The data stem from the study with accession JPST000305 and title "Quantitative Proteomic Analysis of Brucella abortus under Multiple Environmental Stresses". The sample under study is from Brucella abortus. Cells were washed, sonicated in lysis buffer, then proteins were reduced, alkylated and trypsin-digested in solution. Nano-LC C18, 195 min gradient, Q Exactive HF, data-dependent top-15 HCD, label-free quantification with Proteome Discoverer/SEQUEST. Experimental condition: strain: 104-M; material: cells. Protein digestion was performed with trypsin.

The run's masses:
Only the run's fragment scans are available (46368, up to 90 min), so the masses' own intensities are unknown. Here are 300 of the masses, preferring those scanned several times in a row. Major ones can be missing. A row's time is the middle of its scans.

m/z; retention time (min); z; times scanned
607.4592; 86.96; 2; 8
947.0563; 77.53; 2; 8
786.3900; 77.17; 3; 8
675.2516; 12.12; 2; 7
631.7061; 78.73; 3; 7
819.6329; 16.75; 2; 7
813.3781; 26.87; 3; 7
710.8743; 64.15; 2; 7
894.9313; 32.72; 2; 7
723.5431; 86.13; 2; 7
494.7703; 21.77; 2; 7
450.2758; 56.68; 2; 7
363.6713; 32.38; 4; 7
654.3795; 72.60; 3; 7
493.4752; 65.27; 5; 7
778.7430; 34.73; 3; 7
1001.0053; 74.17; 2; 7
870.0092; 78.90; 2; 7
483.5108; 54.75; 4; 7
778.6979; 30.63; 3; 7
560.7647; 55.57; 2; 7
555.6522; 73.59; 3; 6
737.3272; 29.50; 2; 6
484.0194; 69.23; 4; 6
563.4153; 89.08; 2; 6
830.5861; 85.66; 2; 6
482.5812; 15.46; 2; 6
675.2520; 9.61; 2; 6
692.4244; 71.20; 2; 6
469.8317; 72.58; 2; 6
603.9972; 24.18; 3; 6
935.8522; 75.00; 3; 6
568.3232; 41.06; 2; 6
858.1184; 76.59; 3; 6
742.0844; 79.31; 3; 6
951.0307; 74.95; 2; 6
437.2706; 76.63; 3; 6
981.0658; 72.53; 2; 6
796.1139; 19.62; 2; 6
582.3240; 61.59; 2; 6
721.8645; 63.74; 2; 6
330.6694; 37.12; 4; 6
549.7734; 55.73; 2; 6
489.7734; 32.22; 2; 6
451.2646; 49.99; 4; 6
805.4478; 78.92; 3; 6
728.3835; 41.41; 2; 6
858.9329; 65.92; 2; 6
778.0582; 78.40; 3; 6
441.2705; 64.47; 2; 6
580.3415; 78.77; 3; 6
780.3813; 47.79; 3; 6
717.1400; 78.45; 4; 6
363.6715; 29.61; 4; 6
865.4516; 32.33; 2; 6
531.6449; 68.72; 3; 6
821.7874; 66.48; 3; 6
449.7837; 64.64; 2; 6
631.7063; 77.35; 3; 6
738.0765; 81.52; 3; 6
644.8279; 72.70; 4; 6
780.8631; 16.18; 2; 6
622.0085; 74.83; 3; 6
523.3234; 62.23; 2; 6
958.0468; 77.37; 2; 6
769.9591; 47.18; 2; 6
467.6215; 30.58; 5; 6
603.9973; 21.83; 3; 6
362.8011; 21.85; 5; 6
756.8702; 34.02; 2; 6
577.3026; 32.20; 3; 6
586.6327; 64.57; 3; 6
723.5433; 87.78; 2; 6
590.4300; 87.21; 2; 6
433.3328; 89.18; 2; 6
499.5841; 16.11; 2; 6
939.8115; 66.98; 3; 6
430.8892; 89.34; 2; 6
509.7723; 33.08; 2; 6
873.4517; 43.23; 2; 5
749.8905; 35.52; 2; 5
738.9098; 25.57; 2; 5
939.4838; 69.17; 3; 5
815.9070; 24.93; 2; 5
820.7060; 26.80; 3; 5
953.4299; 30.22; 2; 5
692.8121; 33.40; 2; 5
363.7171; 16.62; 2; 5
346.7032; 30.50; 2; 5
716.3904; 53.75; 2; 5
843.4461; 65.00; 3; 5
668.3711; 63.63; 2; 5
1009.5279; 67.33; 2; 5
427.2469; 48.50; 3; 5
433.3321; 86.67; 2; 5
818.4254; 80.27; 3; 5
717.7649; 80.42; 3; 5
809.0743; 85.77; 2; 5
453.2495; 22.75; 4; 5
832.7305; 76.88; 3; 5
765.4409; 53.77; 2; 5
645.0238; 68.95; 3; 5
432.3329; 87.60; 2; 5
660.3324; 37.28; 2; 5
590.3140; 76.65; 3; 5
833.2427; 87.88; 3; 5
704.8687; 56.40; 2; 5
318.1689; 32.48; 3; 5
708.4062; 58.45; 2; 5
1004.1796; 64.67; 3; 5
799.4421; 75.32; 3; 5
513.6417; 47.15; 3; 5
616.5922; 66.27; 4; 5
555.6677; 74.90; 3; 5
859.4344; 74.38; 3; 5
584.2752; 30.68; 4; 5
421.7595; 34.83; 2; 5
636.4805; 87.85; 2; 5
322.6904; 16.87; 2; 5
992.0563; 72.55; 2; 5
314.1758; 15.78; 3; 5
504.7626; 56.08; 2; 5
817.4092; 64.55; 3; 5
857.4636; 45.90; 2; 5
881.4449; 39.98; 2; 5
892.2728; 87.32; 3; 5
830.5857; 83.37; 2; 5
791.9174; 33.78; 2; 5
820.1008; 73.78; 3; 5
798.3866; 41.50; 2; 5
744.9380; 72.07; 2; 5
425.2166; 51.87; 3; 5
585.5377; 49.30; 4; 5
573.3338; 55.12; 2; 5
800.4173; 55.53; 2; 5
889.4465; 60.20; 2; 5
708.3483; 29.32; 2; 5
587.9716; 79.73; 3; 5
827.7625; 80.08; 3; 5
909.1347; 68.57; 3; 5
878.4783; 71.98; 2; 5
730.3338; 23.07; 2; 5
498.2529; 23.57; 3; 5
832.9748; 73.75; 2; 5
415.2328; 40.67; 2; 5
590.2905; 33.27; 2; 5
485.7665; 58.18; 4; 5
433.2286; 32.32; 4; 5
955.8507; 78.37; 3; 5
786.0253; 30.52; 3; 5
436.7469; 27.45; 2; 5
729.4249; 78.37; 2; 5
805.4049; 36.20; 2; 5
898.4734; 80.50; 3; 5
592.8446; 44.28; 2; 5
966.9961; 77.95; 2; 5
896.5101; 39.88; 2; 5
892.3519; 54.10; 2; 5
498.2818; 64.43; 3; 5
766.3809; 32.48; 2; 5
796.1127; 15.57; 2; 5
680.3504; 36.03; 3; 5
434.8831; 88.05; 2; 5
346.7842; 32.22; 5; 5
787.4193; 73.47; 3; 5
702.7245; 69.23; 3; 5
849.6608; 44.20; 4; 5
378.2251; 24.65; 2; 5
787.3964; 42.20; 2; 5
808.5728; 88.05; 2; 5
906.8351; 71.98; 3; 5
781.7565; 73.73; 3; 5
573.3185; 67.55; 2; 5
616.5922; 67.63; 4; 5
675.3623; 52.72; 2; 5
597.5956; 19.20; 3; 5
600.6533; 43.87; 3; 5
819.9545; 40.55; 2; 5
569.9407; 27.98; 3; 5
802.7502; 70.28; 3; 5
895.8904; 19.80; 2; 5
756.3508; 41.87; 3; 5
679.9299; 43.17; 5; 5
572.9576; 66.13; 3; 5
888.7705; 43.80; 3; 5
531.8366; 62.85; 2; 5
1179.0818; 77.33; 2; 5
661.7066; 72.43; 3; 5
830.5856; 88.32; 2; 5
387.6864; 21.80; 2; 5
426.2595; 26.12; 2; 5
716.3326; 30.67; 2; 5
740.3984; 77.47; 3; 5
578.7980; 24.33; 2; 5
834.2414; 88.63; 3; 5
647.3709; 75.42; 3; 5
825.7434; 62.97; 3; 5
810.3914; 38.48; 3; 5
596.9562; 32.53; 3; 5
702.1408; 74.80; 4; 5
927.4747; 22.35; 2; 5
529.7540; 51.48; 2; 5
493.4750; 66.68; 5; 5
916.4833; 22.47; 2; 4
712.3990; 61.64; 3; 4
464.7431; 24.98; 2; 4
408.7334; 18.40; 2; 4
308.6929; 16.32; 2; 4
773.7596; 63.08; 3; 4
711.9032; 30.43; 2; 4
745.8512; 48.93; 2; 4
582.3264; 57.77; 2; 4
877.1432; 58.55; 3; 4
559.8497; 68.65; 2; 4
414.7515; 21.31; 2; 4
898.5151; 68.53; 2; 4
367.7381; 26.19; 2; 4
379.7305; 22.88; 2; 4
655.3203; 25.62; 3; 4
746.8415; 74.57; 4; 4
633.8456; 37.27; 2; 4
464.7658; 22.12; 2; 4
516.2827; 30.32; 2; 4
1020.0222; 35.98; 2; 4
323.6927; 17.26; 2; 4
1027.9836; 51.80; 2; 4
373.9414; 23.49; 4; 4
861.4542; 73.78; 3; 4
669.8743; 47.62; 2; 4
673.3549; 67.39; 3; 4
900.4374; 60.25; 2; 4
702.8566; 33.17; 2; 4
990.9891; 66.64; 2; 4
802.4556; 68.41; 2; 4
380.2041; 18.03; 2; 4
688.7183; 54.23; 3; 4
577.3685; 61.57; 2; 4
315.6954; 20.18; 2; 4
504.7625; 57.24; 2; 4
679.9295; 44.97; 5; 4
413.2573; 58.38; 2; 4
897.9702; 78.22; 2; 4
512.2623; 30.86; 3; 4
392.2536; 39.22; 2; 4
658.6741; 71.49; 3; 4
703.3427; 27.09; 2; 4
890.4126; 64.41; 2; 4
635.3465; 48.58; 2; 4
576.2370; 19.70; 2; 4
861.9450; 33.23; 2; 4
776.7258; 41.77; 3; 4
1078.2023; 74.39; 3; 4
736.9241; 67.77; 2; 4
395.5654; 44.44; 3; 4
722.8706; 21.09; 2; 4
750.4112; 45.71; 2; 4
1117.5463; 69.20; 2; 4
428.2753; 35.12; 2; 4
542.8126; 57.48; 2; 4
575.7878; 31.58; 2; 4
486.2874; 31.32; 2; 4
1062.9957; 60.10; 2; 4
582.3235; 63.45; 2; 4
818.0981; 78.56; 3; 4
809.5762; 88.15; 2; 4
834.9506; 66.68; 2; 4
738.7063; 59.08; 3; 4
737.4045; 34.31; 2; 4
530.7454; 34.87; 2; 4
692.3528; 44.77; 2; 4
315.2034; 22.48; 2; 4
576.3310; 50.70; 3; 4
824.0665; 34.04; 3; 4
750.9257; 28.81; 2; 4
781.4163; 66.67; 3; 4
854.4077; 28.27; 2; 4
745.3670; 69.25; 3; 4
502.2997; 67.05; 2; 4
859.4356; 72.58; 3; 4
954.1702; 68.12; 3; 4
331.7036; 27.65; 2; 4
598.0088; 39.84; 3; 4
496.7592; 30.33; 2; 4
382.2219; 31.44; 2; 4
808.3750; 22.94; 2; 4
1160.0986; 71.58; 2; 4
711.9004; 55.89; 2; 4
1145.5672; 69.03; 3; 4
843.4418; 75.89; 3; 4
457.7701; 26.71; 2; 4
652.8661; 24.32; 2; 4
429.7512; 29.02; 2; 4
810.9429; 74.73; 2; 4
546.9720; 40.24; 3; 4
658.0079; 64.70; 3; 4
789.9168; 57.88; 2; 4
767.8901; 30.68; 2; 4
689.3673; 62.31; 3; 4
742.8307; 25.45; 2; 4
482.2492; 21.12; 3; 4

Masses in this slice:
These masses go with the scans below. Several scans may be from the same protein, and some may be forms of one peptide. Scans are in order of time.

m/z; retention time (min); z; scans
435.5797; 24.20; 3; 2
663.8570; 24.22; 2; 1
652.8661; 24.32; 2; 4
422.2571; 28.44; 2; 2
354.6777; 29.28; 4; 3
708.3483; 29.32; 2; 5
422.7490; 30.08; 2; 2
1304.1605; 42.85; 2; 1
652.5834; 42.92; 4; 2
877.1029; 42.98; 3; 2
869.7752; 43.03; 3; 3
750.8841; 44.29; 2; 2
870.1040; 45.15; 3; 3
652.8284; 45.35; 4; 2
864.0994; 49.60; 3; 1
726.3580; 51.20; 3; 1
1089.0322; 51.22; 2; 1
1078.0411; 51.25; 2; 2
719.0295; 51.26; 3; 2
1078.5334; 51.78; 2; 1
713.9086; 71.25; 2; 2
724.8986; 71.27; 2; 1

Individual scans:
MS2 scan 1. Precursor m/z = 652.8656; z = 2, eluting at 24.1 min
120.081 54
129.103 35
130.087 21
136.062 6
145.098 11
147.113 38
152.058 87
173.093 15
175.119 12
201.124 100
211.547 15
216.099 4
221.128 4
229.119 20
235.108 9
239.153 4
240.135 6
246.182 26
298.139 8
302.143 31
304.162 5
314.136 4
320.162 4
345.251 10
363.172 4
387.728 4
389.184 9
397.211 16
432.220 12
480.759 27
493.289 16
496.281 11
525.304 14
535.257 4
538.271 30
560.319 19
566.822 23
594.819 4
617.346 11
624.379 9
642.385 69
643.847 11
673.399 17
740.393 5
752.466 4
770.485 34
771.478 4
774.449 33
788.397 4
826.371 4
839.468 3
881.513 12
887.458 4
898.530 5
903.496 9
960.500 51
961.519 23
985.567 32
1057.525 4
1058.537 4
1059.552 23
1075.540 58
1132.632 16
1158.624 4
Plausible peptides:
  ATFSQKPAEVVK | firm
From: Large ribosomal subunit protein uL13 (rplM, Q57DW1)
Annotation: F immonium = 120.081; y1-H2O+ = 129.103; y1-NH3+ = 130.087; a2+ = 145.098; y1+ = 147.113; b2+ = 173.093; y2+ = 246.182; int(PAE) = 298.139; b3+ = 320.162; y3+ = 345.251; b4-H2O+ = 389.184; int(PAEV) = 397.211; y9++ = 493.289; int(PAEVV) = 496.281; b5+ = 535.257; y10++ = 566.822; y11++ = 617.346; y6-H2O+ = 624.379; y6+ = 642.385; y7-H2O+ = 752.466; y7+ = 770.485; y8-NH3+ = 881.513; y8+ = 898.530; y9+ = 985.567; b10+ = 1059.552; y10+ = 1132.632; b11+ = 1158.624
Looks chimeric with: DIDGETLKQER/2 at m/z 652.33, with y1+ = 175.119; b2+ = 229.119; y2+ = 304.162; y3+ = 432.220; y4+ = 560.319; y5+ = 673.399; y6+ = 774.449; y7+ = 903.496; y9+ = 1075.540

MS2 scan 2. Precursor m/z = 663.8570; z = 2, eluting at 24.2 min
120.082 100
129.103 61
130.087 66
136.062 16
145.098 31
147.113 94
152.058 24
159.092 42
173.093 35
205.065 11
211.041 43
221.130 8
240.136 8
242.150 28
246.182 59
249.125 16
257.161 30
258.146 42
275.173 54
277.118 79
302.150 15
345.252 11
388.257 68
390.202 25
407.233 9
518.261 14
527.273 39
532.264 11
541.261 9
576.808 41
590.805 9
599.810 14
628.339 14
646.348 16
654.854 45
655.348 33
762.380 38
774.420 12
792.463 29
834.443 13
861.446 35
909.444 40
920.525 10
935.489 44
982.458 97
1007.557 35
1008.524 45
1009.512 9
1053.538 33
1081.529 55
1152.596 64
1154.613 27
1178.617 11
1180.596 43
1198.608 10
Compared with scan 1, the neutral mass is about 21.98 Da heavier. The peaks in common include that scan's b2+, y1+, y2+ and y3+. Moved by the same mass: that scan's b10+ to 1081.529, b11+ to 1180.596, y7+ to 792.463, y8+ to 920.525, y9+ to 1007.557.
Plausible peptides:
  ATFSQKPAEVVK with a sodium ion in place of a proton (+21.982 Da); the site is not settled | good
From: Large ribosomal subunit protein uL13 (rplM, Q57DW1)
Annotation: F immonium = 120.082; y1-H2O+ = 129.103; y1-NH3+ = 130.087; a2+ = 145.098; y1+ = 147.113; b2+ = 173.093; int(TF-CO) = 221.130; y2+ = 246.182; int(TF) = 249.125; int(QK) = 257.161; b3-H2O+ = 302.150; y3+ = 345.252; int(PAE(+21.98)VV) = 518.261; b10-H2O++ = 532.264; b10++ = 541.261; b11++ = 590.805; y11++ = 628.339; y6-H2O+ = 646.348; prec-H2O++ = 654.854; prec-NH3++ = 655.348; y7+ = 792.463; y8+ = 920.525; b9+ = 982.458; y9+ = 1007.557; a10+ = 1053.538; b10+ = 1081.529; y10+ = 1154.613; b11+ = 1180.596

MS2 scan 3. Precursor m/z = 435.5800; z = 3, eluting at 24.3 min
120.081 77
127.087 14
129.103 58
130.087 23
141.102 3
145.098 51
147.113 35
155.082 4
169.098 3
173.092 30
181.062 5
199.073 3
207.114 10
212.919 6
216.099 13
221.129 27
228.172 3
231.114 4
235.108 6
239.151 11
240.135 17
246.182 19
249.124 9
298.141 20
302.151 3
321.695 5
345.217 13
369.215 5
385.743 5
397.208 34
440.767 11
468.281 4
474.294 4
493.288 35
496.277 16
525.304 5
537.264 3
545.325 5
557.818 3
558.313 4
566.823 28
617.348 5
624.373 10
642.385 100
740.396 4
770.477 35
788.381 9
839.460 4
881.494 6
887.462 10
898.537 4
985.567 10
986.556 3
The same neutral mass as scan 1, at another charge and at about the same time. Shared peaks include that scan's y2+, y6+, y7+, y8+, y9+, y9++, y10++ and y11++.
Plausible peptides:
  ATFSQKPAEVVK | firm
From: Large ribosomal subunit protein uL13 (rplM, Q57DW1)
Annotation: F immonium = 120.081; y1-H2O+ = 129.103; y1-NH3+ = 130.087; int(PA-CO) = 141.102; a2+ = 145.098; y1+ = 147.113; b2-H2O+ = 155.082; int(PA) = 169.098; b2+ = 173.092; int(FS-CO) = 207.114; int(SQ) = 216.099; int(TF-CO) = 221.129; y2-H2O+ = 228.172; int(TF-H2O) = 231.114; int(FS) = 235.108; y2+ = 246.182; int(TF) = 249.124; int(PAE) = 298.141; b3-H2O+ = 302.151; y6++ = 321.695; y7++ = 385.743; int(PAEV) = 397.208; y8-H2O++ = 440.767; y4+ = 474.294; y9++ = 493.288; int(PAEVV) = 496.277; y5+ = 545.325; y10-H2O++ = 557.818; y10-NH3++ = 558.313; y10++ = 566.823; y11++ = 617.348; y6-H2O+ = 624.373; y6+ = 642.385; y7+ = 770.477; y8+ = 898.537; y9+ = 985.567

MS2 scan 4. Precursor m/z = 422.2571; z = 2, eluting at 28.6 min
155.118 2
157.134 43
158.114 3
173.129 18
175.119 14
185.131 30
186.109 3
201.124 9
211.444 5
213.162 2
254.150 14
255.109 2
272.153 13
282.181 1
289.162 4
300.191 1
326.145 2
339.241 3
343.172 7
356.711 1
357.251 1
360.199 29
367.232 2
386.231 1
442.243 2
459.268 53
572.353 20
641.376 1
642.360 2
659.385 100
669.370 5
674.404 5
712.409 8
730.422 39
Plausible peptides:
  LASLVANR | firm
From: Large ribosomal subunit protein uL13 (rplM, Q57DW1)
Annotation: a2+ = 157.134; int(SL-CO) = 173.129; y1+ = 175.119; b2+ = 185.131; int(SL) = 201.124; int(LV) = 213.162; b3-H2O+ = 254.150; int(SLV-H2O) = 282.181; y2+ = 289.162; int(SLV) = 300.191; y3-NH3+ = 343.172; y7-H2O++ = 356.711; y3+ = 360.199; b4-H2O+ = 367.232; y4-NH3+ = 442.243; y4+ = 459.268; y5+ = 572.353; y6-H2O+ = 641.376; y6-NH3+ = 642.360; y6+ = 659.385; y7-H2O+ = 712.409; y7+ = 730.422

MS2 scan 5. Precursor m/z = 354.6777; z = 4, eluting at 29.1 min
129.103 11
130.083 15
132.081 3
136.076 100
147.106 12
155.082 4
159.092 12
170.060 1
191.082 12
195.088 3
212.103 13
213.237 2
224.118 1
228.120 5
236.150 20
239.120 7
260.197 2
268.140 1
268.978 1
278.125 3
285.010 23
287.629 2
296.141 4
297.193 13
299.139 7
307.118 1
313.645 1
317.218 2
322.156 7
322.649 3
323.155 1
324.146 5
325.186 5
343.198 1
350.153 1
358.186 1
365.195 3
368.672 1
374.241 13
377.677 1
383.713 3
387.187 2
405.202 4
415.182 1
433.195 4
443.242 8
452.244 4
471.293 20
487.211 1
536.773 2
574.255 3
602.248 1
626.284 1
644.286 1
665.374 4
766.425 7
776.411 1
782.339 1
Plausible peptides:
  YYWHTGHPGGIK | firm
From: Large ribosomal subunit protein uL13 (rplM, Q57DW1)
Annotation: y1-H2O+ = 129.103; Y immonium = 136.076; int(PG) = 155.082; W immonium = 159.092; int(GH) = 195.088; int(PGG) = 212.103; y5++ = 236.150; y2+ = 260.197; a2+ = 299.139; y3+ = 317.218; int(YW-CO) = 322.156; int(WH) = 324.146; int(PGGI) = 325.186; int(YW) = 350.153; y4+ = 374.241; y8++ = 383.713; int(HTGH) = 433.195; y9-H2O++ = 443.242; y9++ = 452.244; y5+ = 471.293; int(YWH) = 487.211; y10-NH3++ = 536.773; b11-H2O++ = 626.284; y7+ = 665.374; y8+ = 766.425

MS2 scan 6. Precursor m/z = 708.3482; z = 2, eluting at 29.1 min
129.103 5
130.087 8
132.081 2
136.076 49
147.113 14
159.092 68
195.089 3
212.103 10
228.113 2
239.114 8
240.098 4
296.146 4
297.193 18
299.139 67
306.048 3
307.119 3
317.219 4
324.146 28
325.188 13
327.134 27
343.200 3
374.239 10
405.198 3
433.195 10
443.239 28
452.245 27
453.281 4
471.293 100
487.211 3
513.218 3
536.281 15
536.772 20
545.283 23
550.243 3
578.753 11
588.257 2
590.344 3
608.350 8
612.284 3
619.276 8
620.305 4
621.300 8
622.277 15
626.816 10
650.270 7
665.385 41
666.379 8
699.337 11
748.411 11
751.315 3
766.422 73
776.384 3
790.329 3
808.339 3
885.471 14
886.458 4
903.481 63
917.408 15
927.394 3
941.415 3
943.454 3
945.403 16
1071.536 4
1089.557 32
Same neutral mass as scan 5, at another charge and at about the same time. Shared peaks include scan 5's y3+, y4+, y5+, y7+, y8+ and y9++.
Plausible peptides:
  YYWHTGHPGGIK | firm
From: Large ribosomal subunit protein uL13 (rplM, Q57DW1)
Annotation: y1-H2O+ = 129.103; y1-NH3+ = 130.087; Y immonium = 136.076; y1+ = 147.113; W immonium = 159.092; int(GH) = 195.089; int(PGG) = 212.103; int(HT) = 239.114; a2+ = 299.139; y3+ = 317.219; int(WH) = 324.146; int(PGGI) = 325.188; b2+ = 327.134; y4+ = 374.239; int(HTGH) = 433.195; y9-H2O++ = 443.239; y9++ = 452.245; y5+ = 471.293; int(YWH) = 487.211; b3+ = 513.218; y10-H2O++ = 536.281; y10-NH3++ = 536.772; y10++ = 545.283; b9++ = 550.243; b10++ = 578.753; int(YWHT) = 588.257; y6+ = 608.350; a4+ = 622.277; y11++ = 626.816; b4+ = 650.270; y7+ = 665.385; prec-H2O++ = 699.337; y8-H2O+ = 748.411; b5+ = 751.315; y8+ = 766.422; b6-H2O+ = 790.329; b6+ = 808.339; y9-H2O+ = 885.471; y9-NH3+ = 886.458; y9+ = 903.481; a7+ = 917.408; b7-H2O+ = 927.394; b7+ = 945.403; y10-H2O+ = 1071.536; y10+ = 1089.557

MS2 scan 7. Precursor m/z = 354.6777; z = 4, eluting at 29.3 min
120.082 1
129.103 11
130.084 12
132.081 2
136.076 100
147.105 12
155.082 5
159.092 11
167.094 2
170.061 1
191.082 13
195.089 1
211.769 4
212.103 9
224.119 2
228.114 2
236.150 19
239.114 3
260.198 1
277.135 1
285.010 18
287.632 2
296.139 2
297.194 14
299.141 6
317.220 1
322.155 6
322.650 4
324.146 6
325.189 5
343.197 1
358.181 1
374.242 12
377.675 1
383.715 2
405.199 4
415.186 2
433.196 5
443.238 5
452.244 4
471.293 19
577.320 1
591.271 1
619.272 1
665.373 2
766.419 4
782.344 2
Same precursor as scan 5 and at about the same time. Shared peaks include that scan's y3+, y4+, y5+, y5++, y7+, y8+, y8++ and y9++.
Plausible peptides:
  YYWHTGHPGGIK | firm
From: Large ribosomal subunit protein uL13 (rplM, Q57DW1)
Annotation: y1-H2O+ = 129.103; y1-NH3+ = 130.084; Y immonium = 136.076; int(PG) = 155.082; W immonium = 159.092; int(GH-CO) = 167.094; int(GH) = 195.089; int(PGG) = 212.103; y5++ = 236.150; int(HT) = 239.114; y2+ = 260.198; int(HTG) = 296.139; a2+ = 299.141; y3+ = 317.220; int(WH) = 324.146; int(PGGI) = 325.189; y4+ = 374.242; y8++ = 383.715; int(HTGH) = 433.196; y9-H2O++ = 443.238; y9++ = 452.244; y5+ = 471.293; y7+ = 665.373; y8+ = 766.419

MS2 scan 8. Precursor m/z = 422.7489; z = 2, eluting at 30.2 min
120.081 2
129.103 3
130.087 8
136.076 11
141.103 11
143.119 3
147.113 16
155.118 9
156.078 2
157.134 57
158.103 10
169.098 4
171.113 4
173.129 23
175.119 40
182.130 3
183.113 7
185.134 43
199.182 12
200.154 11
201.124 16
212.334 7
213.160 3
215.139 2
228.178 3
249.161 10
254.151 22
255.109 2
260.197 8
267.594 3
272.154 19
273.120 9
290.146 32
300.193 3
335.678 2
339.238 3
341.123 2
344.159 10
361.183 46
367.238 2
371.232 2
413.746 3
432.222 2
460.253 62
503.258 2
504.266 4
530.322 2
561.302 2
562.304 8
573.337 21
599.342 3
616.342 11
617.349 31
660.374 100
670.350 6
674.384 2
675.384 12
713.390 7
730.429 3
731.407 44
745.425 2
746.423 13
Against scan 4, the neutral mass is about 0.98 Da heavier. The peaks in common include that scan's y1+. Shifted by that mass: that scan's y2+ to 290.146, y3+ to 361.183, y4+ to 460.253, y5+ to 573.337, y6+ to 660.374.
Plausible peptides:
  LASLVAN(+0.98)R | firm
From: Large ribosomal subunit protein uL13 (rplM, Q57DW1)
Annotation: int(VA-CO) = 143.119; a2+ = 157.134; int(VA) = 171.113; int(SL-CO) = 173.129; y1+ = 175.119; int(SL-H2O) = 183.113; int(SL) = 201.124; int(LV) = 213.160; b3-H2O+ = 254.151; y2-NH3+ = 273.120; y2+ = 290.146; int(SLV) = 300.193; y3-NH3+ = 344.159; y3+ = 361.183; b4-H2O+ = 367.238; int(ASLV) = 371.232; prec-H2O++ = 413.746; y4+ = 460.253; y5+ = 573.337; y6+ = 660.374; y7-H2O+ = 713.390; y7+ = 731.407

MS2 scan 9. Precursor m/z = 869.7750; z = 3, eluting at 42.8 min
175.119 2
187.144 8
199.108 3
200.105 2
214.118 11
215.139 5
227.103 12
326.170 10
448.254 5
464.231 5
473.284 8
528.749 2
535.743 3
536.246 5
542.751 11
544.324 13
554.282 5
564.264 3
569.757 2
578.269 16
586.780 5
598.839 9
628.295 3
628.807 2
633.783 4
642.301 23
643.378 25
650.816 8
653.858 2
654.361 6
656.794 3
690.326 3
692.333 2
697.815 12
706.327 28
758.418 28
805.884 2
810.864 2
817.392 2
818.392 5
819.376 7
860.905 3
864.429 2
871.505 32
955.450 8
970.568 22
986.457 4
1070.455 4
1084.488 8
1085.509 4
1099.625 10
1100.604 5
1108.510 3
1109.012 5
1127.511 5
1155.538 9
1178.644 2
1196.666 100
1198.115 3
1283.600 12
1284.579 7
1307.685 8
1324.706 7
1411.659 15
Plausible peptides:
  VNAGPNHQHEAQQPEVLDVAALNR | firm
From: Large ribosomal subunit protein uL13 (rplM, Q57DW1)
Annotation: y1+ = 175.119; int(PE-CO) = 199.108; int(AQ) = 200.105; b2+ = 214.118; int(PE) = 227.103; int(PEV) = 326.170; y4+ = 473.284; b6-NH3+ = 536.246; b10++ = 542.751; y5+ = 544.324; int(PEVLD) = 554.282; b11-NH3++ = 569.757; b11++ = 578.269; y11++ = 598.839; b12-NH3++ = 633.783; b12++ = 642.301; y12-H2O++ = 653.858; y12-NH3++ = 654.361; b7+ = 690.326; b13-NH3++ = 697.815; b13++ = 706.327; y7+ = 758.418; b15-NH3++ = 810.864; b8+ = 818.392; b15++ = 819.376; y8+ = 871.505; b9+ = 955.450; y9+ = 970.568; b10+ = 1084.488; y10+ = 1099.625; b11+ = 1155.538; y11-H2O+ = 1178.644; y11+ = 1196.666; b12+ = 1283.600; y12-NH3+ = 1307.685; y12+ = 1324.706; b13+ = 1411.659

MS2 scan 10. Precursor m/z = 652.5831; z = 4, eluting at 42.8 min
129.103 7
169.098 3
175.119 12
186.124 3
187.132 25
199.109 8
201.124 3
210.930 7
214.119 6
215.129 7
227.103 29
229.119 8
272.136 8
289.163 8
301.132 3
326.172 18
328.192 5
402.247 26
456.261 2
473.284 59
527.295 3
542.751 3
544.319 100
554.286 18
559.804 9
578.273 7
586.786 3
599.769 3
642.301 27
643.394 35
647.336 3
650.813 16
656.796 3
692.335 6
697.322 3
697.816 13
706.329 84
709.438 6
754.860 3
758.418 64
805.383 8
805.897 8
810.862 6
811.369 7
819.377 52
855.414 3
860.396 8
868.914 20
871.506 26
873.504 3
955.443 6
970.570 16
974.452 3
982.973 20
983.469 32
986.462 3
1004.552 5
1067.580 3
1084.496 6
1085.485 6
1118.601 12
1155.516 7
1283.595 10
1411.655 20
Same neutral mass as scan 9, in a different charge state and at about the same time. The peaks in common include scan 9's b13++, b15++, y1+, y4+, y5+, y7+, y8+ and y9+.
Plausible peptides:
  VNAGPNHQHEAQQPEVLDVAALNR | firm
From: Large ribosomal subunit protein uL13 (rplM, Q57DW1)
Annotation: y1+ = 175.119; a2+ = 186.124; int(PE-CO) = 199.109; int(EV-CO) = 201.124; b2+ = 214.119; int(PE) = 227.103; int(EV) = 229.119; y2-NH3+ = 272.136; y2+ = 289.163; int(PEV) = 326.172; y3+ = 402.247; y4-NH3+ = 456.261; y4+ = 473.284; y5-NH3+ = 527.295; b10++ = 542.751; y5+ = 544.319; int(PEVLD) = 554.286; b11++ = 578.273; b12++ = 642.301; y6+ = 643.394; b13-H2O++ = 697.322; b13-NH3++ = 697.816; b13++ = 706.329; b14++ = 754.860; y7+ = 758.418; b15-NH3++ = 810.862; b15-NH3++ M+1 = 811.369; b15++ = 819.377; b16-NH3++ = 860.396; b16++ = 868.914; y8+ = 871.506; b9+ = 955.443; y9+ = 970.570; b18-NH3++ = 974.452; b18++ = 982.973; b18++ M+1 = 983.469; b10+ = 1084.496; b12+ = 1283.595; b13+ = 1411.655

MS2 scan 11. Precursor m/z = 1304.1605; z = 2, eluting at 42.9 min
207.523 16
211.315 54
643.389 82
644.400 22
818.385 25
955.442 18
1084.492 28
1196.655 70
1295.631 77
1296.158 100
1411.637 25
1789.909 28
The same neutral mass as scan 10, in a different charge state and at about the same time. Shared peaks include that scan's b9+, b10+, b13+ and y6+.
Plausible peptides:
  VNAGPNHQHEAQQPEVLDVAALNR | tentative
From: Large ribosomal subunit protein uL13 (rplM, Q57DW1), if the peptide is right
Annotation: y6+ = 643.389; b8+ = 818.385; b9+ = 955.442; b10+ = 1084.492; y11+ = 1196.655; prec-NH3++ = 1295.631; b13+ = 1411.637; y16+ = 1789.909

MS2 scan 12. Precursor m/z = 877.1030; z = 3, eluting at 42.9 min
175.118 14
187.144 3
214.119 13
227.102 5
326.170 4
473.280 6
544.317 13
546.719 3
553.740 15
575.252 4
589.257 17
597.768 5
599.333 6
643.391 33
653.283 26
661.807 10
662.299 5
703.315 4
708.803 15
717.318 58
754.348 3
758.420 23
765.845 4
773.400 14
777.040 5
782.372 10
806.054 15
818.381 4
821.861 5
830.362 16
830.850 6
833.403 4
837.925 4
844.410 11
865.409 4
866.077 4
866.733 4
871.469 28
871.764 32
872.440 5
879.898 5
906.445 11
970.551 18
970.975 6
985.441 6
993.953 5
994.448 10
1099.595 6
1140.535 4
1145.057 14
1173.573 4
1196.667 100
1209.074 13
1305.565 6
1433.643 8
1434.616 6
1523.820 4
Against scan 10, the neutral mass is about 21.98 Da heavier. Shared peaks include that scan's b2+, y1+, y4+, y5+, y6+, y7+ and y9+. Moved by the same mass, divided by the ion's charge: scan 10's b10++ to 553.740, b11++ to 589.257, b12+ to 1305.565, b12++ to 653.283, b13+ to 1433.643.
Plausible peptides:
  VNAGPNHQHEAQQPEVLDVAALNR with a sodium ion in place of a proton (+21.982 Da); the site is not settled | good
From: Large ribosomal subunit protein uL13 (rplM, Q57DW1)
Annotation: y1+ = 175.118; b2+ = 214.119; int(PE) = 227.102; int(PEV) = 326.170; y4+ = 473.280; y5+ = 544.317; b10++ = 553.740; b11++ = 589.257; y6+ = 643.391; b12++ = 653.283; b13-NH3++ = 708.803; b13++ = 717.318; y7+ = 758.420; b14++ = 765.845; b8+ = 818.381; b15-NH3++ = 821.861; b15++ = 830.362; y15++ = 837.925; b16++ = 879.898; y16++ = 906.445; y9+ = 970.551; b18-NH3++ = 985.441; b18++ = 993.953; b18++ M+1 = 994.448; y10+ = 1099.595; y11+ = 1196.667; b12+ = 1305.565; b13+ = 1433.643; y14+ = 1523.820

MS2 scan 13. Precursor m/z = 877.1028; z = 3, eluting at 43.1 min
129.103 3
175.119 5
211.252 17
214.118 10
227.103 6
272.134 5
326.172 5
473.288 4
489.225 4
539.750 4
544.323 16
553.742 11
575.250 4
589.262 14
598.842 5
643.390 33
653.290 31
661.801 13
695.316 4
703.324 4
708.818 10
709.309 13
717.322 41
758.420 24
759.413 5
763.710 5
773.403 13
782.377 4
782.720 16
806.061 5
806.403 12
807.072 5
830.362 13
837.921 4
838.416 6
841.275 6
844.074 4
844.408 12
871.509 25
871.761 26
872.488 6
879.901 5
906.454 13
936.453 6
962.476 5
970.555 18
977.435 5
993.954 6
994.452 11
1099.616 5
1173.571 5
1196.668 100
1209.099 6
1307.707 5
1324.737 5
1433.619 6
The same precursor as scan 12 and at about the same time. Shared peaks include that scan's y5+, y6+, y7+, y9+, y10+, y11+, y15++ and y16++.
Plausible peptides:
  VNAGPNHQHEAQQPEVLDVAALNR with a sodium ion in place of a proton (+21.982 Da) (unlocalised) | good
From: Large ribosomal subunit protein uL13 (rplM, Q57DW1)
Annotation: y1+ = 175.119; b2+ = 214.118; int(PE) = 227.103; y2-NH3+ = 272.134; int(PEV) = 326.172; y4+ = 473.288; y5+ = 544.323; b10++ = 553.742; b11++ = 589.262; y11++ = 598.842; y6+ = 643.390; b12++ = 653.290; b13-NH3++ = 708.818; b13++ = 717.322; y7+ = 758.420; y22+++ = 806.061; y22+++ M+1 = 806.403; b15++ = 830.362; y15++ = 837.921; y15++ M+1 = 838.416; y23+++ = 844.074; y8+ = 871.509; b16++ = 879.901; y16++ = 906.454; b17++ = 936.453; y9+ = 970.555; b18++ = 993.954; b18++ M+1 = 994.452; y10+ = 1099.616; y11+ = 1196.668; y12-NH3+ = 1307.707; y12+ = 1324.737; b13+ = 1433.619

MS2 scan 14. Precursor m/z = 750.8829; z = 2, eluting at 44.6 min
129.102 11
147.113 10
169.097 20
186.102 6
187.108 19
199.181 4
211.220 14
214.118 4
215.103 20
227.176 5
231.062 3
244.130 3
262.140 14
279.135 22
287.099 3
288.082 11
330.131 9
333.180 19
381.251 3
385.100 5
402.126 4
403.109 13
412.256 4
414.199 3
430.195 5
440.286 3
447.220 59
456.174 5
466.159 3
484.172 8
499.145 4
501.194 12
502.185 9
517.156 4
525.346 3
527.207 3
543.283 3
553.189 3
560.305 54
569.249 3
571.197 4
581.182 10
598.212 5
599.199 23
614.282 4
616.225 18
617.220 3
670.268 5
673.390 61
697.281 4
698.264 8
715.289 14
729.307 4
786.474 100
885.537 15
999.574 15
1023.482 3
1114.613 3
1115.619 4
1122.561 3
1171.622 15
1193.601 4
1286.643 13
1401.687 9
Plausible peptides:
  VDDGDNVIIINADK | firm
From: Large ribosomal subunit protein uL13 (rplM, Q57DW1)
Annotation: y1-H2O+ = 129.102; y1+ = 147.113; a2+ = 187.108; int(II-CO) = 199.181; int(NV) = 214.118; b2+ = 215.103; int(II) = 227.176; int(DD) = 231.062; y2-H2O+ = 244.130; y2+ = 262.140; int(GDN) = 287.099; int(DDG) = 288.082; b3+ = 330.131; y3+ = 333.180; int(DGDN) = 402.126; int(DDGD) = 403.109; int(IINA) = 412.256; int(INAD) = 414.199; y4-NH3+ = 430.195; int(NVII) = 440.286; y4+ = 447.220; b5-H2O+ = 484.172; b5+ = 502.185; y5-NH3+ = 543.283; y5+ = 560.305; b6-H2O+ = 598.212; b6-NH3+ = 599.199; b6+ = 616.225; y6+ = 673.390; b7-H2O+ = 697.281; b7-NH3+ = 698.264; b7+ = 715.289; y7+ = 786.474; y8+ = 885.537; y9+ = 999.574; y10+ = 1114.613; y10+ M+1 = 1115.619; y11+ = 1171.622; y13+ = 1401.687

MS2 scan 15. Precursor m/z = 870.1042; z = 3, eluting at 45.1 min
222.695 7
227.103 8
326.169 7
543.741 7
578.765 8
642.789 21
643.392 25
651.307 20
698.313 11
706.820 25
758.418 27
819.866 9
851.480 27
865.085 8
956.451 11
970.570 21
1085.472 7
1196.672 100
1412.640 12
Plausible peptides:
  VN(+0.98)AGPNHQHEAQQPEVLDVAALNR | tentative
  VNAGPN(+0.98)HQHEAQQPEVLDVAALNR | speculative
The site of the modification is ambiguous.
From: Large ribosomal subunit protein uL13 (rplM, Q57DW1)
Annotation for the first candidate: int(PE) = 227.103; int(PEV) = 326.169; b11++ = 578.765; b12++ = 642.789; y6+ = 643.392; b13-NH3++ = 698.313; b13++ = 706.820; y7+ = 758.418; b15++ = 819.866; b9+ = 956.451; y9+ = 970.570; b10+ = 1085.472; y11+ = 1196.672; b13+ = 1412.640

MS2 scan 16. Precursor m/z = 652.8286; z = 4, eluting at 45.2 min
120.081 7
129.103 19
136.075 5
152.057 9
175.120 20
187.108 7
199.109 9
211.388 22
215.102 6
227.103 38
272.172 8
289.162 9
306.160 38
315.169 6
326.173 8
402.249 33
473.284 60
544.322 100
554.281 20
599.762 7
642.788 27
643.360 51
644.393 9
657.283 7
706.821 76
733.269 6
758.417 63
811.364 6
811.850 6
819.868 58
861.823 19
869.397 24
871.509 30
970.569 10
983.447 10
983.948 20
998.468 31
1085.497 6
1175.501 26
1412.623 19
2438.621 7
Relative to scan 10, the neutral mass is about 0.98 Da heavier. The peaks in common include that scan's y1+, y2+, y3+, y4+, y5+, y7+, y8+ and y9+. Moved by the same mass, divided by the ion's charge: scan 10's b2+ to 215.102, b10+ to 1085.497, b12++ to 642.788, b13+ to 1412.623, b13++ to 706.821.
Plausible peptides:
  VN(+0.98)AGPNHQHEAQQPEVLDVAALNR | good
From: Large ribosomal subunit protein uL13 (rplM, Q57DW1)
Annotation: y1+ = 175.120; a2+ = 187.108; int(PE-CO) = 199.109; b2+ = 215.102; int(PE) = 227.103; y2+ = 289.162; int(PEV) = 326.173; y3+ = 402.249; y4+ = 473.284; y5+ = 544.322; int(PEVLD) = 554.281; b12++ = 642.788; b13++ = 706.821; y7+ = 758.417; b15-NH3++ = 811.364; b15++ = 819.868; b16++ = 869.397; y8+ = 871.509; y9+ = 970.569; b18++ = 983.447; b18++ M+1 = 983.948; b10+ = 1085.497; b13+ = 1412.623

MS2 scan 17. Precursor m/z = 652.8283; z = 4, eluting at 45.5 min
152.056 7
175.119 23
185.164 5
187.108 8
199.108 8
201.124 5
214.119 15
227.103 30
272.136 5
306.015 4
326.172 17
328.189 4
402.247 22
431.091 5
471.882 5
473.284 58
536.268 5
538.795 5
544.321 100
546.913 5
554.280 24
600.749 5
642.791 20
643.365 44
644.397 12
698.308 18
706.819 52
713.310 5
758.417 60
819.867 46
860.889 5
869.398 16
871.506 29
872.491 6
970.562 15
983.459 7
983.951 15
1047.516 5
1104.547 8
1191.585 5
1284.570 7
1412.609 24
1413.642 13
The same precursor as scan 16 and at about the same time. A modification may sit on another residue here, which would move the fragments between the two sites. Recurring here: that scan's b18++, y1+, y3+, y4+, y5+, y7+, y8+ and y9+.
Plausible peptides:
  VNAGPN(+0.98)HQHEAQQPEVLDVAALNR | fair
From: Large ribosomal subunit protein uL13 (rplM, Q57DW1), if the peptide is right
Annotation: y1+ = 175.119; int(PE-CO) = 199.108; b2+ = 214.119; int(PE) = 227.103; y2-NH3+ = 272.136; int(PEV) = 326.172; int(VLD) = 328.189; y3+ = 402.247; y4+ = 473.284; y5+ = 544.321; b15+++ = 546.913; int(PEVLD) = 554.280; b12++ = 642.791; b13-NH3++ = 698.308; b13++ = 706.819; y7+ = 758.417; b15++ = 819.867; b16-NH3++ = 860.889; b16++ = 869.398; y8+ = 871.506; y9+ = 970.562; b18++ = 983.459; b12+ = 1284.570

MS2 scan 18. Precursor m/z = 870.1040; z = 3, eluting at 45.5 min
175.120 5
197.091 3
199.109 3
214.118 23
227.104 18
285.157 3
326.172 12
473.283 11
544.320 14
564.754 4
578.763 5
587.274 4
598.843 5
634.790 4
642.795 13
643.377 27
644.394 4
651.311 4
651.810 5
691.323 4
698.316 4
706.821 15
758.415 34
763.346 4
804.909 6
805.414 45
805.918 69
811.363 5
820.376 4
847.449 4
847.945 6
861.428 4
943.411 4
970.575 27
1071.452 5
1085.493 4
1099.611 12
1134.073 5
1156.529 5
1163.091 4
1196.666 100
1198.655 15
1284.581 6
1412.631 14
The same neutral mass as scan 16, in a different charge state and at about the same time. A modification may sit on another residue here, which would move the fragments between the two sites. Shared peaks include scan 16's b12++, b13+, b13++, y1+, y4+, y5+, y7+ and y9+.
Plausible peptides:
  VNAGPN(+0.98)HQHEAQQPEVLDVAALNR | good
From: Large ribosomal subunit protein uL13 (rplM, Q57DW1)
Annotation: y1+ = 175.120; b2-NH3+ = 197.091; int(PE-CO) = 199.109; b2+ = 214.118; int(PE) = 227.104; b3+ = 285.157; int(PEV) = 326.172; y4+ = 473.283; y5+ = 544.320; b11++ = 578.763; y11++ = 598.843; b12++ = 642.795; y6+ = 643.377; b7+ = 691.323; b13-NH3++ = 698.316; b13++ = 706.821; y7+ = 758.415; b15-NH3++ = 811.363; y9+ = 970.575; b10+ = 1085.493; y10+ = 1099.611; y20++ = 1134.073; b11+ = 1156.529; y11+ = 1196.666; b12+ = 1284.581; b13+ = 1412.631

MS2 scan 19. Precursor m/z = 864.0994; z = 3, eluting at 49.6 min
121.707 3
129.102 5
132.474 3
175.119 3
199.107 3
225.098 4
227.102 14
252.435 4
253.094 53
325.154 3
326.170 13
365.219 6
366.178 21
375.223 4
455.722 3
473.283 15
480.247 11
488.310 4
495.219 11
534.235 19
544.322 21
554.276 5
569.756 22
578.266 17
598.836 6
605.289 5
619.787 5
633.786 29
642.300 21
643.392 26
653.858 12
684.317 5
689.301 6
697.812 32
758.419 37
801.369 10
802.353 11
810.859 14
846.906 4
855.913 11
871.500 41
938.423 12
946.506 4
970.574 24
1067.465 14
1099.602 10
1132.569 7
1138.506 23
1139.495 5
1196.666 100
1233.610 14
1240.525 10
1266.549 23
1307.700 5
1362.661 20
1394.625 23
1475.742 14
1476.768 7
Plausible peptides: none found

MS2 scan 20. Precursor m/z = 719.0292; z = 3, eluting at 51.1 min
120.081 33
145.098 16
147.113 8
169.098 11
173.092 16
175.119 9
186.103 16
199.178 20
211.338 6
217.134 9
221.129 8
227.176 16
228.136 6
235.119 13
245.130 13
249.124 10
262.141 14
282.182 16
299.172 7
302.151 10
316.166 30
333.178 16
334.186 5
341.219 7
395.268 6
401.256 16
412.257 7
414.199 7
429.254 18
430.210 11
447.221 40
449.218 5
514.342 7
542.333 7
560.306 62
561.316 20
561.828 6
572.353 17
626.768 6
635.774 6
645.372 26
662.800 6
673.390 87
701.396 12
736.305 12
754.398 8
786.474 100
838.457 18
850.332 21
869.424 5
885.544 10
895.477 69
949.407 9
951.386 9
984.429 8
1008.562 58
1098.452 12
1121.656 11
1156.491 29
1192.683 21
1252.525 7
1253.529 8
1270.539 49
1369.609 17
Relative to scan 14, the neutral mass is about 654.31 Da heavier. Shared peaks include that scan's y1+, y2+, y3+, y4+, y5+, y6+, y7+ and y8+. Moved by the same mass: that scan's b2+ to 869.424 (b8+ here), b5+ to 1156.491 (b11+ here), b6+ to 1270.539 (b12+ here), b7+ to 1369.609 (b13+ here).
Plausible peptides:
  ATFTPHVDDGDNVIIINADK | firm
From: Large ribosomal subunit protein uL13 (rplM, Q57DW1)
Annotation: F immonium = 120.081; a2+ = 145.098; y1+ = 147.113; b2+ = 173.092; int(TF-CO) = 221.129; int(II) = 227.176; int(IN) = 228.136; int(PH) = 235.119; int(TF) = 249.124; y2+ = 262.141; int(INA) = 299.172; b3-H2O+ = 302.151; y3+ = 333.178; int(PHV) = 334.186; int(IIN) = 341.219; int(IINA) = 412.257; int(INAD) = 414.199; y4+ = 447.221; int(PHVD) = 449.218; y5+ = 560.306; b12-H2O++ = 626.768; b12++ = 635.774; y6+ = 673.390; b7+ = 754.398; y7+ = 786.474; b8+ = 869.424; y8+ = 885.544; b11+ = 1156.491; b12-H2O+ = 1252.525; b12-H2O+ M+1 = 1253.529; b12+ = 1270.539; b13+ = 1369.609
Looks chimeric with: FPAILGHEGAGIVR/2 at m/z 718.91, with y1+ = 175.119; b2+ = 245.130; b3+ = 316.166; b4+ = 429.254; b5+ = 542.333; y6+ = 572.353; y7+ = 701.396; y8+ = 838.457; y9+ = 895.477; y10+ = 1008.562; y12+ = 1192.683

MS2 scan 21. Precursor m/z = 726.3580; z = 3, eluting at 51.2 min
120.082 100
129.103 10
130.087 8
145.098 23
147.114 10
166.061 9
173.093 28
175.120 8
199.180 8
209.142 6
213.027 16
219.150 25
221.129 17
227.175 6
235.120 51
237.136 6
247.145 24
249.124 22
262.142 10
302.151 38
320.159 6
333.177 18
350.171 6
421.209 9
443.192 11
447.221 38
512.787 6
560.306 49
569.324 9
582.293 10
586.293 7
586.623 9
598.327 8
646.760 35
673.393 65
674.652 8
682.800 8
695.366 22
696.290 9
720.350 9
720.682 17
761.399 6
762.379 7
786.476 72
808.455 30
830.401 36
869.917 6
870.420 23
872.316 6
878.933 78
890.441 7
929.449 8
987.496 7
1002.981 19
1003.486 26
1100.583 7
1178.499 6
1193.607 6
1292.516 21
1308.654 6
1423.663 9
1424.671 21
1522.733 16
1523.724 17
Against scan 20, this peptide measures about 21.99 Da heavier. Recurring here: that scan's b2+, y1+, y2+, y3+, y4+, y5+, y6+ and y7+. Moved by the same mass, divided by the ion's charge: scan 20's b12+ to 1292.516, b12++ to 646.760.
Plausible peptides:
  ATFTPHVDDGDNVIIINADK plus a sodium ion in place of a proton (+21.982 Da), site not determined | good
From: Large ribosomal subunit protein uL13 (rplM, Q57DW1)
Annotation: F immonium = 120.082; y1-H2O+ = 129.103; y1-NH3+ = 130.087; a2+ = 145.098; y1+ = 147.114; b2+ = 173.093; int(II-CO) = 199.180; int(HV-CO) = 209.142; int(TF-CO) = 221.129; int(II) = 227.175; int(PH) = 235.120; int(HV) = 237.136; int(TF) = 249.124; y2+ = 262.142; b3-H2O+ = 302.151; b3+ = 320.159; y3+ = 333.177; int(TFT) = 350.171; b4+ = 421.209; y4+ = 447.221; y5+ = 560.306; b12++ = 646.760; y6+ = 673.393; b13++ = 696.290; prec-H2O+++ = 720.350; prec-NH3+++ = 720.682; y7+ = 786.476; y15++ = 830.401; y16-H2O++ = 869.917; y16-NH3++ = 870.420; y16++ = 878.933; y17++ = 929.449; y18++ = 1002.981; y18++ M+1 = 1003.486; y11+ = 1193.607; b12+ = 1292.516; y12+ = 1308.654; y13+ = 1423.663; y14+ = 1522.733; y14+ M+1 = 1523.724

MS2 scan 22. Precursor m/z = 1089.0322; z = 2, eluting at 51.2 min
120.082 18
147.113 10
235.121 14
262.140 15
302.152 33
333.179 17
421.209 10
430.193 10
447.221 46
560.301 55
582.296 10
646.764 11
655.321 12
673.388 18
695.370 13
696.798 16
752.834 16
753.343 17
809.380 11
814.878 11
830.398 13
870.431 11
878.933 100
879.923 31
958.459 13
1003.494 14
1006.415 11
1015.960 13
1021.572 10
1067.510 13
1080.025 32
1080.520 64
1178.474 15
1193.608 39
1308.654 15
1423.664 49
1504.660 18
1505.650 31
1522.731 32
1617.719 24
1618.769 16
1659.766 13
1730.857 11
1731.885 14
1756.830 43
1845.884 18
The same neutral mass as scan 21, in a different charge state and at about the same time. The peaks in common include that scan's y5+, y6+, y11+, y12+, y13+, y14+, y15++ and y16++.
Plausible peptides:
  ATFTPHVDDGDNVIIINADK + a sodium ion in place of a proton (+21.982 Da) (site open) | good
From: Large ribosomal subunit protein uL13 (rplM, Q57DW1)
Annotation: F immonium = 120.082; y1+ = 147.113; int(PH) = 235.121; y2+ = 262.140; b3-H2O+ = 302.152; y3+ = 333.179; b4+ = 421.209; y4-NH3+ = 430.193; y4+ = 447.221; y5+ = 560.301; b12++ = 646.764; b6+ = 655.321; y6+ = 673.388; b14++ = 752.834; b15++ = 809.380; y15++ = 830.398; y16-NH3++ = 870.431; y16++ = 878.933; b18++ = 958.459; b19++ = 1015.960; prec-H2O++ = 1080.025; prec-NH3++ = 1080.520; b11+ = 1178.474; y11+ = 1193.608; y12+ = 1308.654; y13+ = 1423.664; b14+ = 1504.660; y14+ = 1522.731; y15+ = 1659.766; b16+ = 1730.857; y16+ = 1756.830

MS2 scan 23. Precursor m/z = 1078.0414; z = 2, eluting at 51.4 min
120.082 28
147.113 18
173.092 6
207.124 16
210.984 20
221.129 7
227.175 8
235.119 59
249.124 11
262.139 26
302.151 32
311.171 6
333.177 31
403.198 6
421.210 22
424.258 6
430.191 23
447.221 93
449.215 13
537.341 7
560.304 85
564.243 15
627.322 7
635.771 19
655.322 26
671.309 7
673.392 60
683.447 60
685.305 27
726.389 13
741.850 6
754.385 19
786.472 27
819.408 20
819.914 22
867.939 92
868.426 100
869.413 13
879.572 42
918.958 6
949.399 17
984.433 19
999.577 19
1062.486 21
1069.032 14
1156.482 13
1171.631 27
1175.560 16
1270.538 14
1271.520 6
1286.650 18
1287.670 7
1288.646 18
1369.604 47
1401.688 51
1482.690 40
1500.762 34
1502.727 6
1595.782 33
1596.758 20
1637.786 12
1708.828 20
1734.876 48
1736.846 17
Same neutral mass as scan 20, at another charge and at about the same time. Shared peaks include scan 20's b13+, y1+, y2+, y3+, y4+, y5+, y6+ and y7+.
Plausible peptides:
  ATFTPHVDDGDNVIIINADK | firm
From: Large ribosomal subunit protein uL13 (rplM, Q57DW1)
Annotation: F immonium = 120.082; y1+ = 147.113; b2+ = 173.092; int(PH-CO) = 207.124; int(TF-CO) = 221.129; int(II) = 227.175; int(PH) = 235.119; int(TF) = 249.124; y2+ = 262.139; b3-H2O+ = 302.151; y3+ = 333.177; b4-H2O+ = 403.198; b4+ = 421.210; y4-NH3+ = 430.191; y4+ = 447.221; int(PHVD) = 449.215; y5+ = 560.304; int(PHVDD) = 564.243; a6+ = 627.322; b12++ = 635.771; b6+ = 655.322; y6+ = 673.392; b13++ = 685.305; a7+ = 726.389; b14++ = 741.850; b7+ = 754.385; y7+ = 786.472; y15++ = 819.408; y15++ M+1 = 819.914; y16++ = 867.939; b8+ = 869.413; b9+ = 984.433; y9+ = 999.577; prec-H2O++ = 1069.032; b11+ = 1156.482; y11+ = 1171.631; b12+ = 1270.538; y12+ = 1286.650; b13+ = 1369.604; y13+ = 1401.688; b14+ = 1482.690; y14+ = 1500.762; b15+ = 1595.782; y15+ = 1637.786; b16+ = 1708.828; y16+ = 1734.876

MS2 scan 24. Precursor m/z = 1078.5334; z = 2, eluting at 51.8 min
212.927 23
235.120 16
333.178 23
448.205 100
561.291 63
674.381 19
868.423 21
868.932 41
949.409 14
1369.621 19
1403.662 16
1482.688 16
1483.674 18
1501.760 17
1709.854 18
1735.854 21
Relative to scan 23, this peptide measures about 0.98 Da heavier. Recurring here: that scan's b13+, b14+ and y3+. Shifted by that mass: scan 23's y4+ to 448.205, y5+ to 561.291, y6+ to 674.381, y14+ to 1501.760, y16+ to 1735.854.
Plausible peptides:
  ATFTPHVDDGDNVIIIN(+0.98)ADK | good
From: Large ribosomal subunit protein uL13 (rplM, Q57DW1)
Annotation: int(PH) = 235.120; y3+ = 333.178; y4+ = 448.205; y5+ = 561.291; y6+ = 674.381; y16++ = 868.423; y16++ M+1 = 868.932; b13+ = 1369.621; b14+ = 1482.688; y14+ = 1501.760; y16+ = 1735.854

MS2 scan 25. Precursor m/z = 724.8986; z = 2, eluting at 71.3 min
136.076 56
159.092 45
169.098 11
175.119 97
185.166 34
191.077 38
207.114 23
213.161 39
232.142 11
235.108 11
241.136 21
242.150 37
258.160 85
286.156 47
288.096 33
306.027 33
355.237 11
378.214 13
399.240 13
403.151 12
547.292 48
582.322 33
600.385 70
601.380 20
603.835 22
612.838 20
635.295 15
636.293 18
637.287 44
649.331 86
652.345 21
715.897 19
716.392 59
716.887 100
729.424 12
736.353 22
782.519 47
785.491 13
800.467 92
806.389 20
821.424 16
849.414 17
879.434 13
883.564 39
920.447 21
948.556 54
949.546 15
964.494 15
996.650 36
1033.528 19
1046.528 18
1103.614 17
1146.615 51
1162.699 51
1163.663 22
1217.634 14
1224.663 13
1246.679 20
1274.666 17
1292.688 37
Plausible peptides:
  WVLIDAEGLVVGR + a sodium ion in place of a proton (+21.982 Da) (site open) | good
From: Large ribosomal subunit protein uL13 (rplM, Q57DW1)
Annotation: W immonium = 159.092; y1+ = 175.119; int(VL-CO) = 185.166; int(VL) = 213.161; y2+ = 232.142; a2+ = 258.160; b2+ = 286.156; b3+ = 399.240; y11++ = 582.322; y6+ = 600.385; b5+ = 649.331; prec-H2O++ = 715.897; prec-NH3++ = 716.392; prec-NH3++ M+1 = 716.887; y7+ = 729.424; y8+ = 800.467; a7+ = 821.424; b7+ = 849.414; y9-NH3+ = 920.447; y10-NH3+ = 1033.528; y11-NH3+ = 1146.615; y11+ = 1163.663; b11+ = 1217.634; a12+ = 1246.679; b12+ = 1274.666

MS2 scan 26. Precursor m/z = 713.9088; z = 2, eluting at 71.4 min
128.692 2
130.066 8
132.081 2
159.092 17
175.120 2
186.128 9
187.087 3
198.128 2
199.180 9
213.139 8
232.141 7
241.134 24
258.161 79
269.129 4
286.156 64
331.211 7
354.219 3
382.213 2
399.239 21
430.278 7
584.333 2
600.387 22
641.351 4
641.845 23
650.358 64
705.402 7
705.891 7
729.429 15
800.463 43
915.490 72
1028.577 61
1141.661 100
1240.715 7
Relative to scan 25, the neutral mass is about 21.98 Da lighter. Shared peaks include scan 25's b2+, b3+, y1+, y2+, y6+, y7+ and y8+. Shifted by that mass: scan 25's y11+ to 1141.661.
Plausible peptides:
  WVLIDAEGLVVGR | firm
From: Large ribosomal subunit protein uL13 (rplM, Q57DW1)
Annotation: W immonium = 159.092; y1+ = 175.120; y2+ = 232.141; a2+ = 258.161; b2+ = 286.156; y3+ = 331.211; b3+ = 399.239; y4+ = 430.278; y6+ = 600.387; prec-NH3++ = 705.402; y7+ = 729.429; y8+ = 800.463; y9+ = 915.490; y10+ = 1028.577; y11+ = 1141.661; y12+ = 1240.715

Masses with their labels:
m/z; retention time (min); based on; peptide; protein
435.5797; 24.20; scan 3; ATFSQKPAEVVK; rplM
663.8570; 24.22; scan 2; ATFSQKPAEVVK + a sodium ion in place of a proton (+21.982 Da) (site open); rplM
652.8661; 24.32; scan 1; ATFSQKPAEVVK; rplM
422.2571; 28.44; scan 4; LASLVANR; rplM
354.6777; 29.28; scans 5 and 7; YYWHTGHPGGIK; rplM
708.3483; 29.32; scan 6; YYWHTGHPGGIK; rplM
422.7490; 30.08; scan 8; LASLVAN(+0.98)R; rplM
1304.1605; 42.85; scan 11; VNAGPNHQHEAQQPEVLDVAALNR (uncertain); rplM, if the peptide is right
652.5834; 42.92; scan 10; VNAGPNHQHEAQQPEVLDVAALNR; rplM
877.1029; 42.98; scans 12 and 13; VNAGPNHQHEAQQPEVLDVAALNR plus a sodium ion in place of a proton (+21.982 Da), site not determined; rplM
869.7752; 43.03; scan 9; VNAGPNHQHEAQQPEVLDVAALNR; rplM
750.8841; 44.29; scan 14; VDDGDNVIIINADK; rplM
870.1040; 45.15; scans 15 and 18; VNAGPN(+0.98)HQHEAQQPEVLDVAALNR; rplM
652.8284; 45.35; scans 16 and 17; VN(+0.98)AGPNHQHEAQQPEVLDVAALNR; rplM
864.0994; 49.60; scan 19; unknown; -
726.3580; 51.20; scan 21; ATFTPHVDDGDNVIIINADK + a sodium ion in place of a proton (+21.982 Da) (site open); rplM
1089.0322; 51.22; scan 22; ATFTPHVDDGDNVIIINADK with a sodium ion in place of a proton (+21.982 Da); the site is not settled; rplM
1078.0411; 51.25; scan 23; ATFTPHVDDGDNVIIINADK; rplM
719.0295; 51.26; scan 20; ATFTPHVDDGDNVIIINADK; rplM
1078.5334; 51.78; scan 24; ATFTPHVDDGDNVIIIN(+0.98)ADK; rplM
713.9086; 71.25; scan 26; WVLIDAEGLVVGR; rplM
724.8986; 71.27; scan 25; WVLIDAEGLVVGR and a sodium ion in place of a proton (+21.982 Da), position not fixed by the fragments; rplM

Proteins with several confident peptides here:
- Scans 1, 2, 3, 4, 5, 6, 7, 8, 9, 10, 12, 13, 14, 15, 16, 18, 20, 21, 22, 23, 24, 25 and 26: 7 peptides of Large ribosomal subunit protein uL13 (rplM, Q57DW1). These scans cover residues 2-13, 15-35, 42-61, 74-85 and 125-148 of its 154 residues. Scans 11 and 17 may belong here too.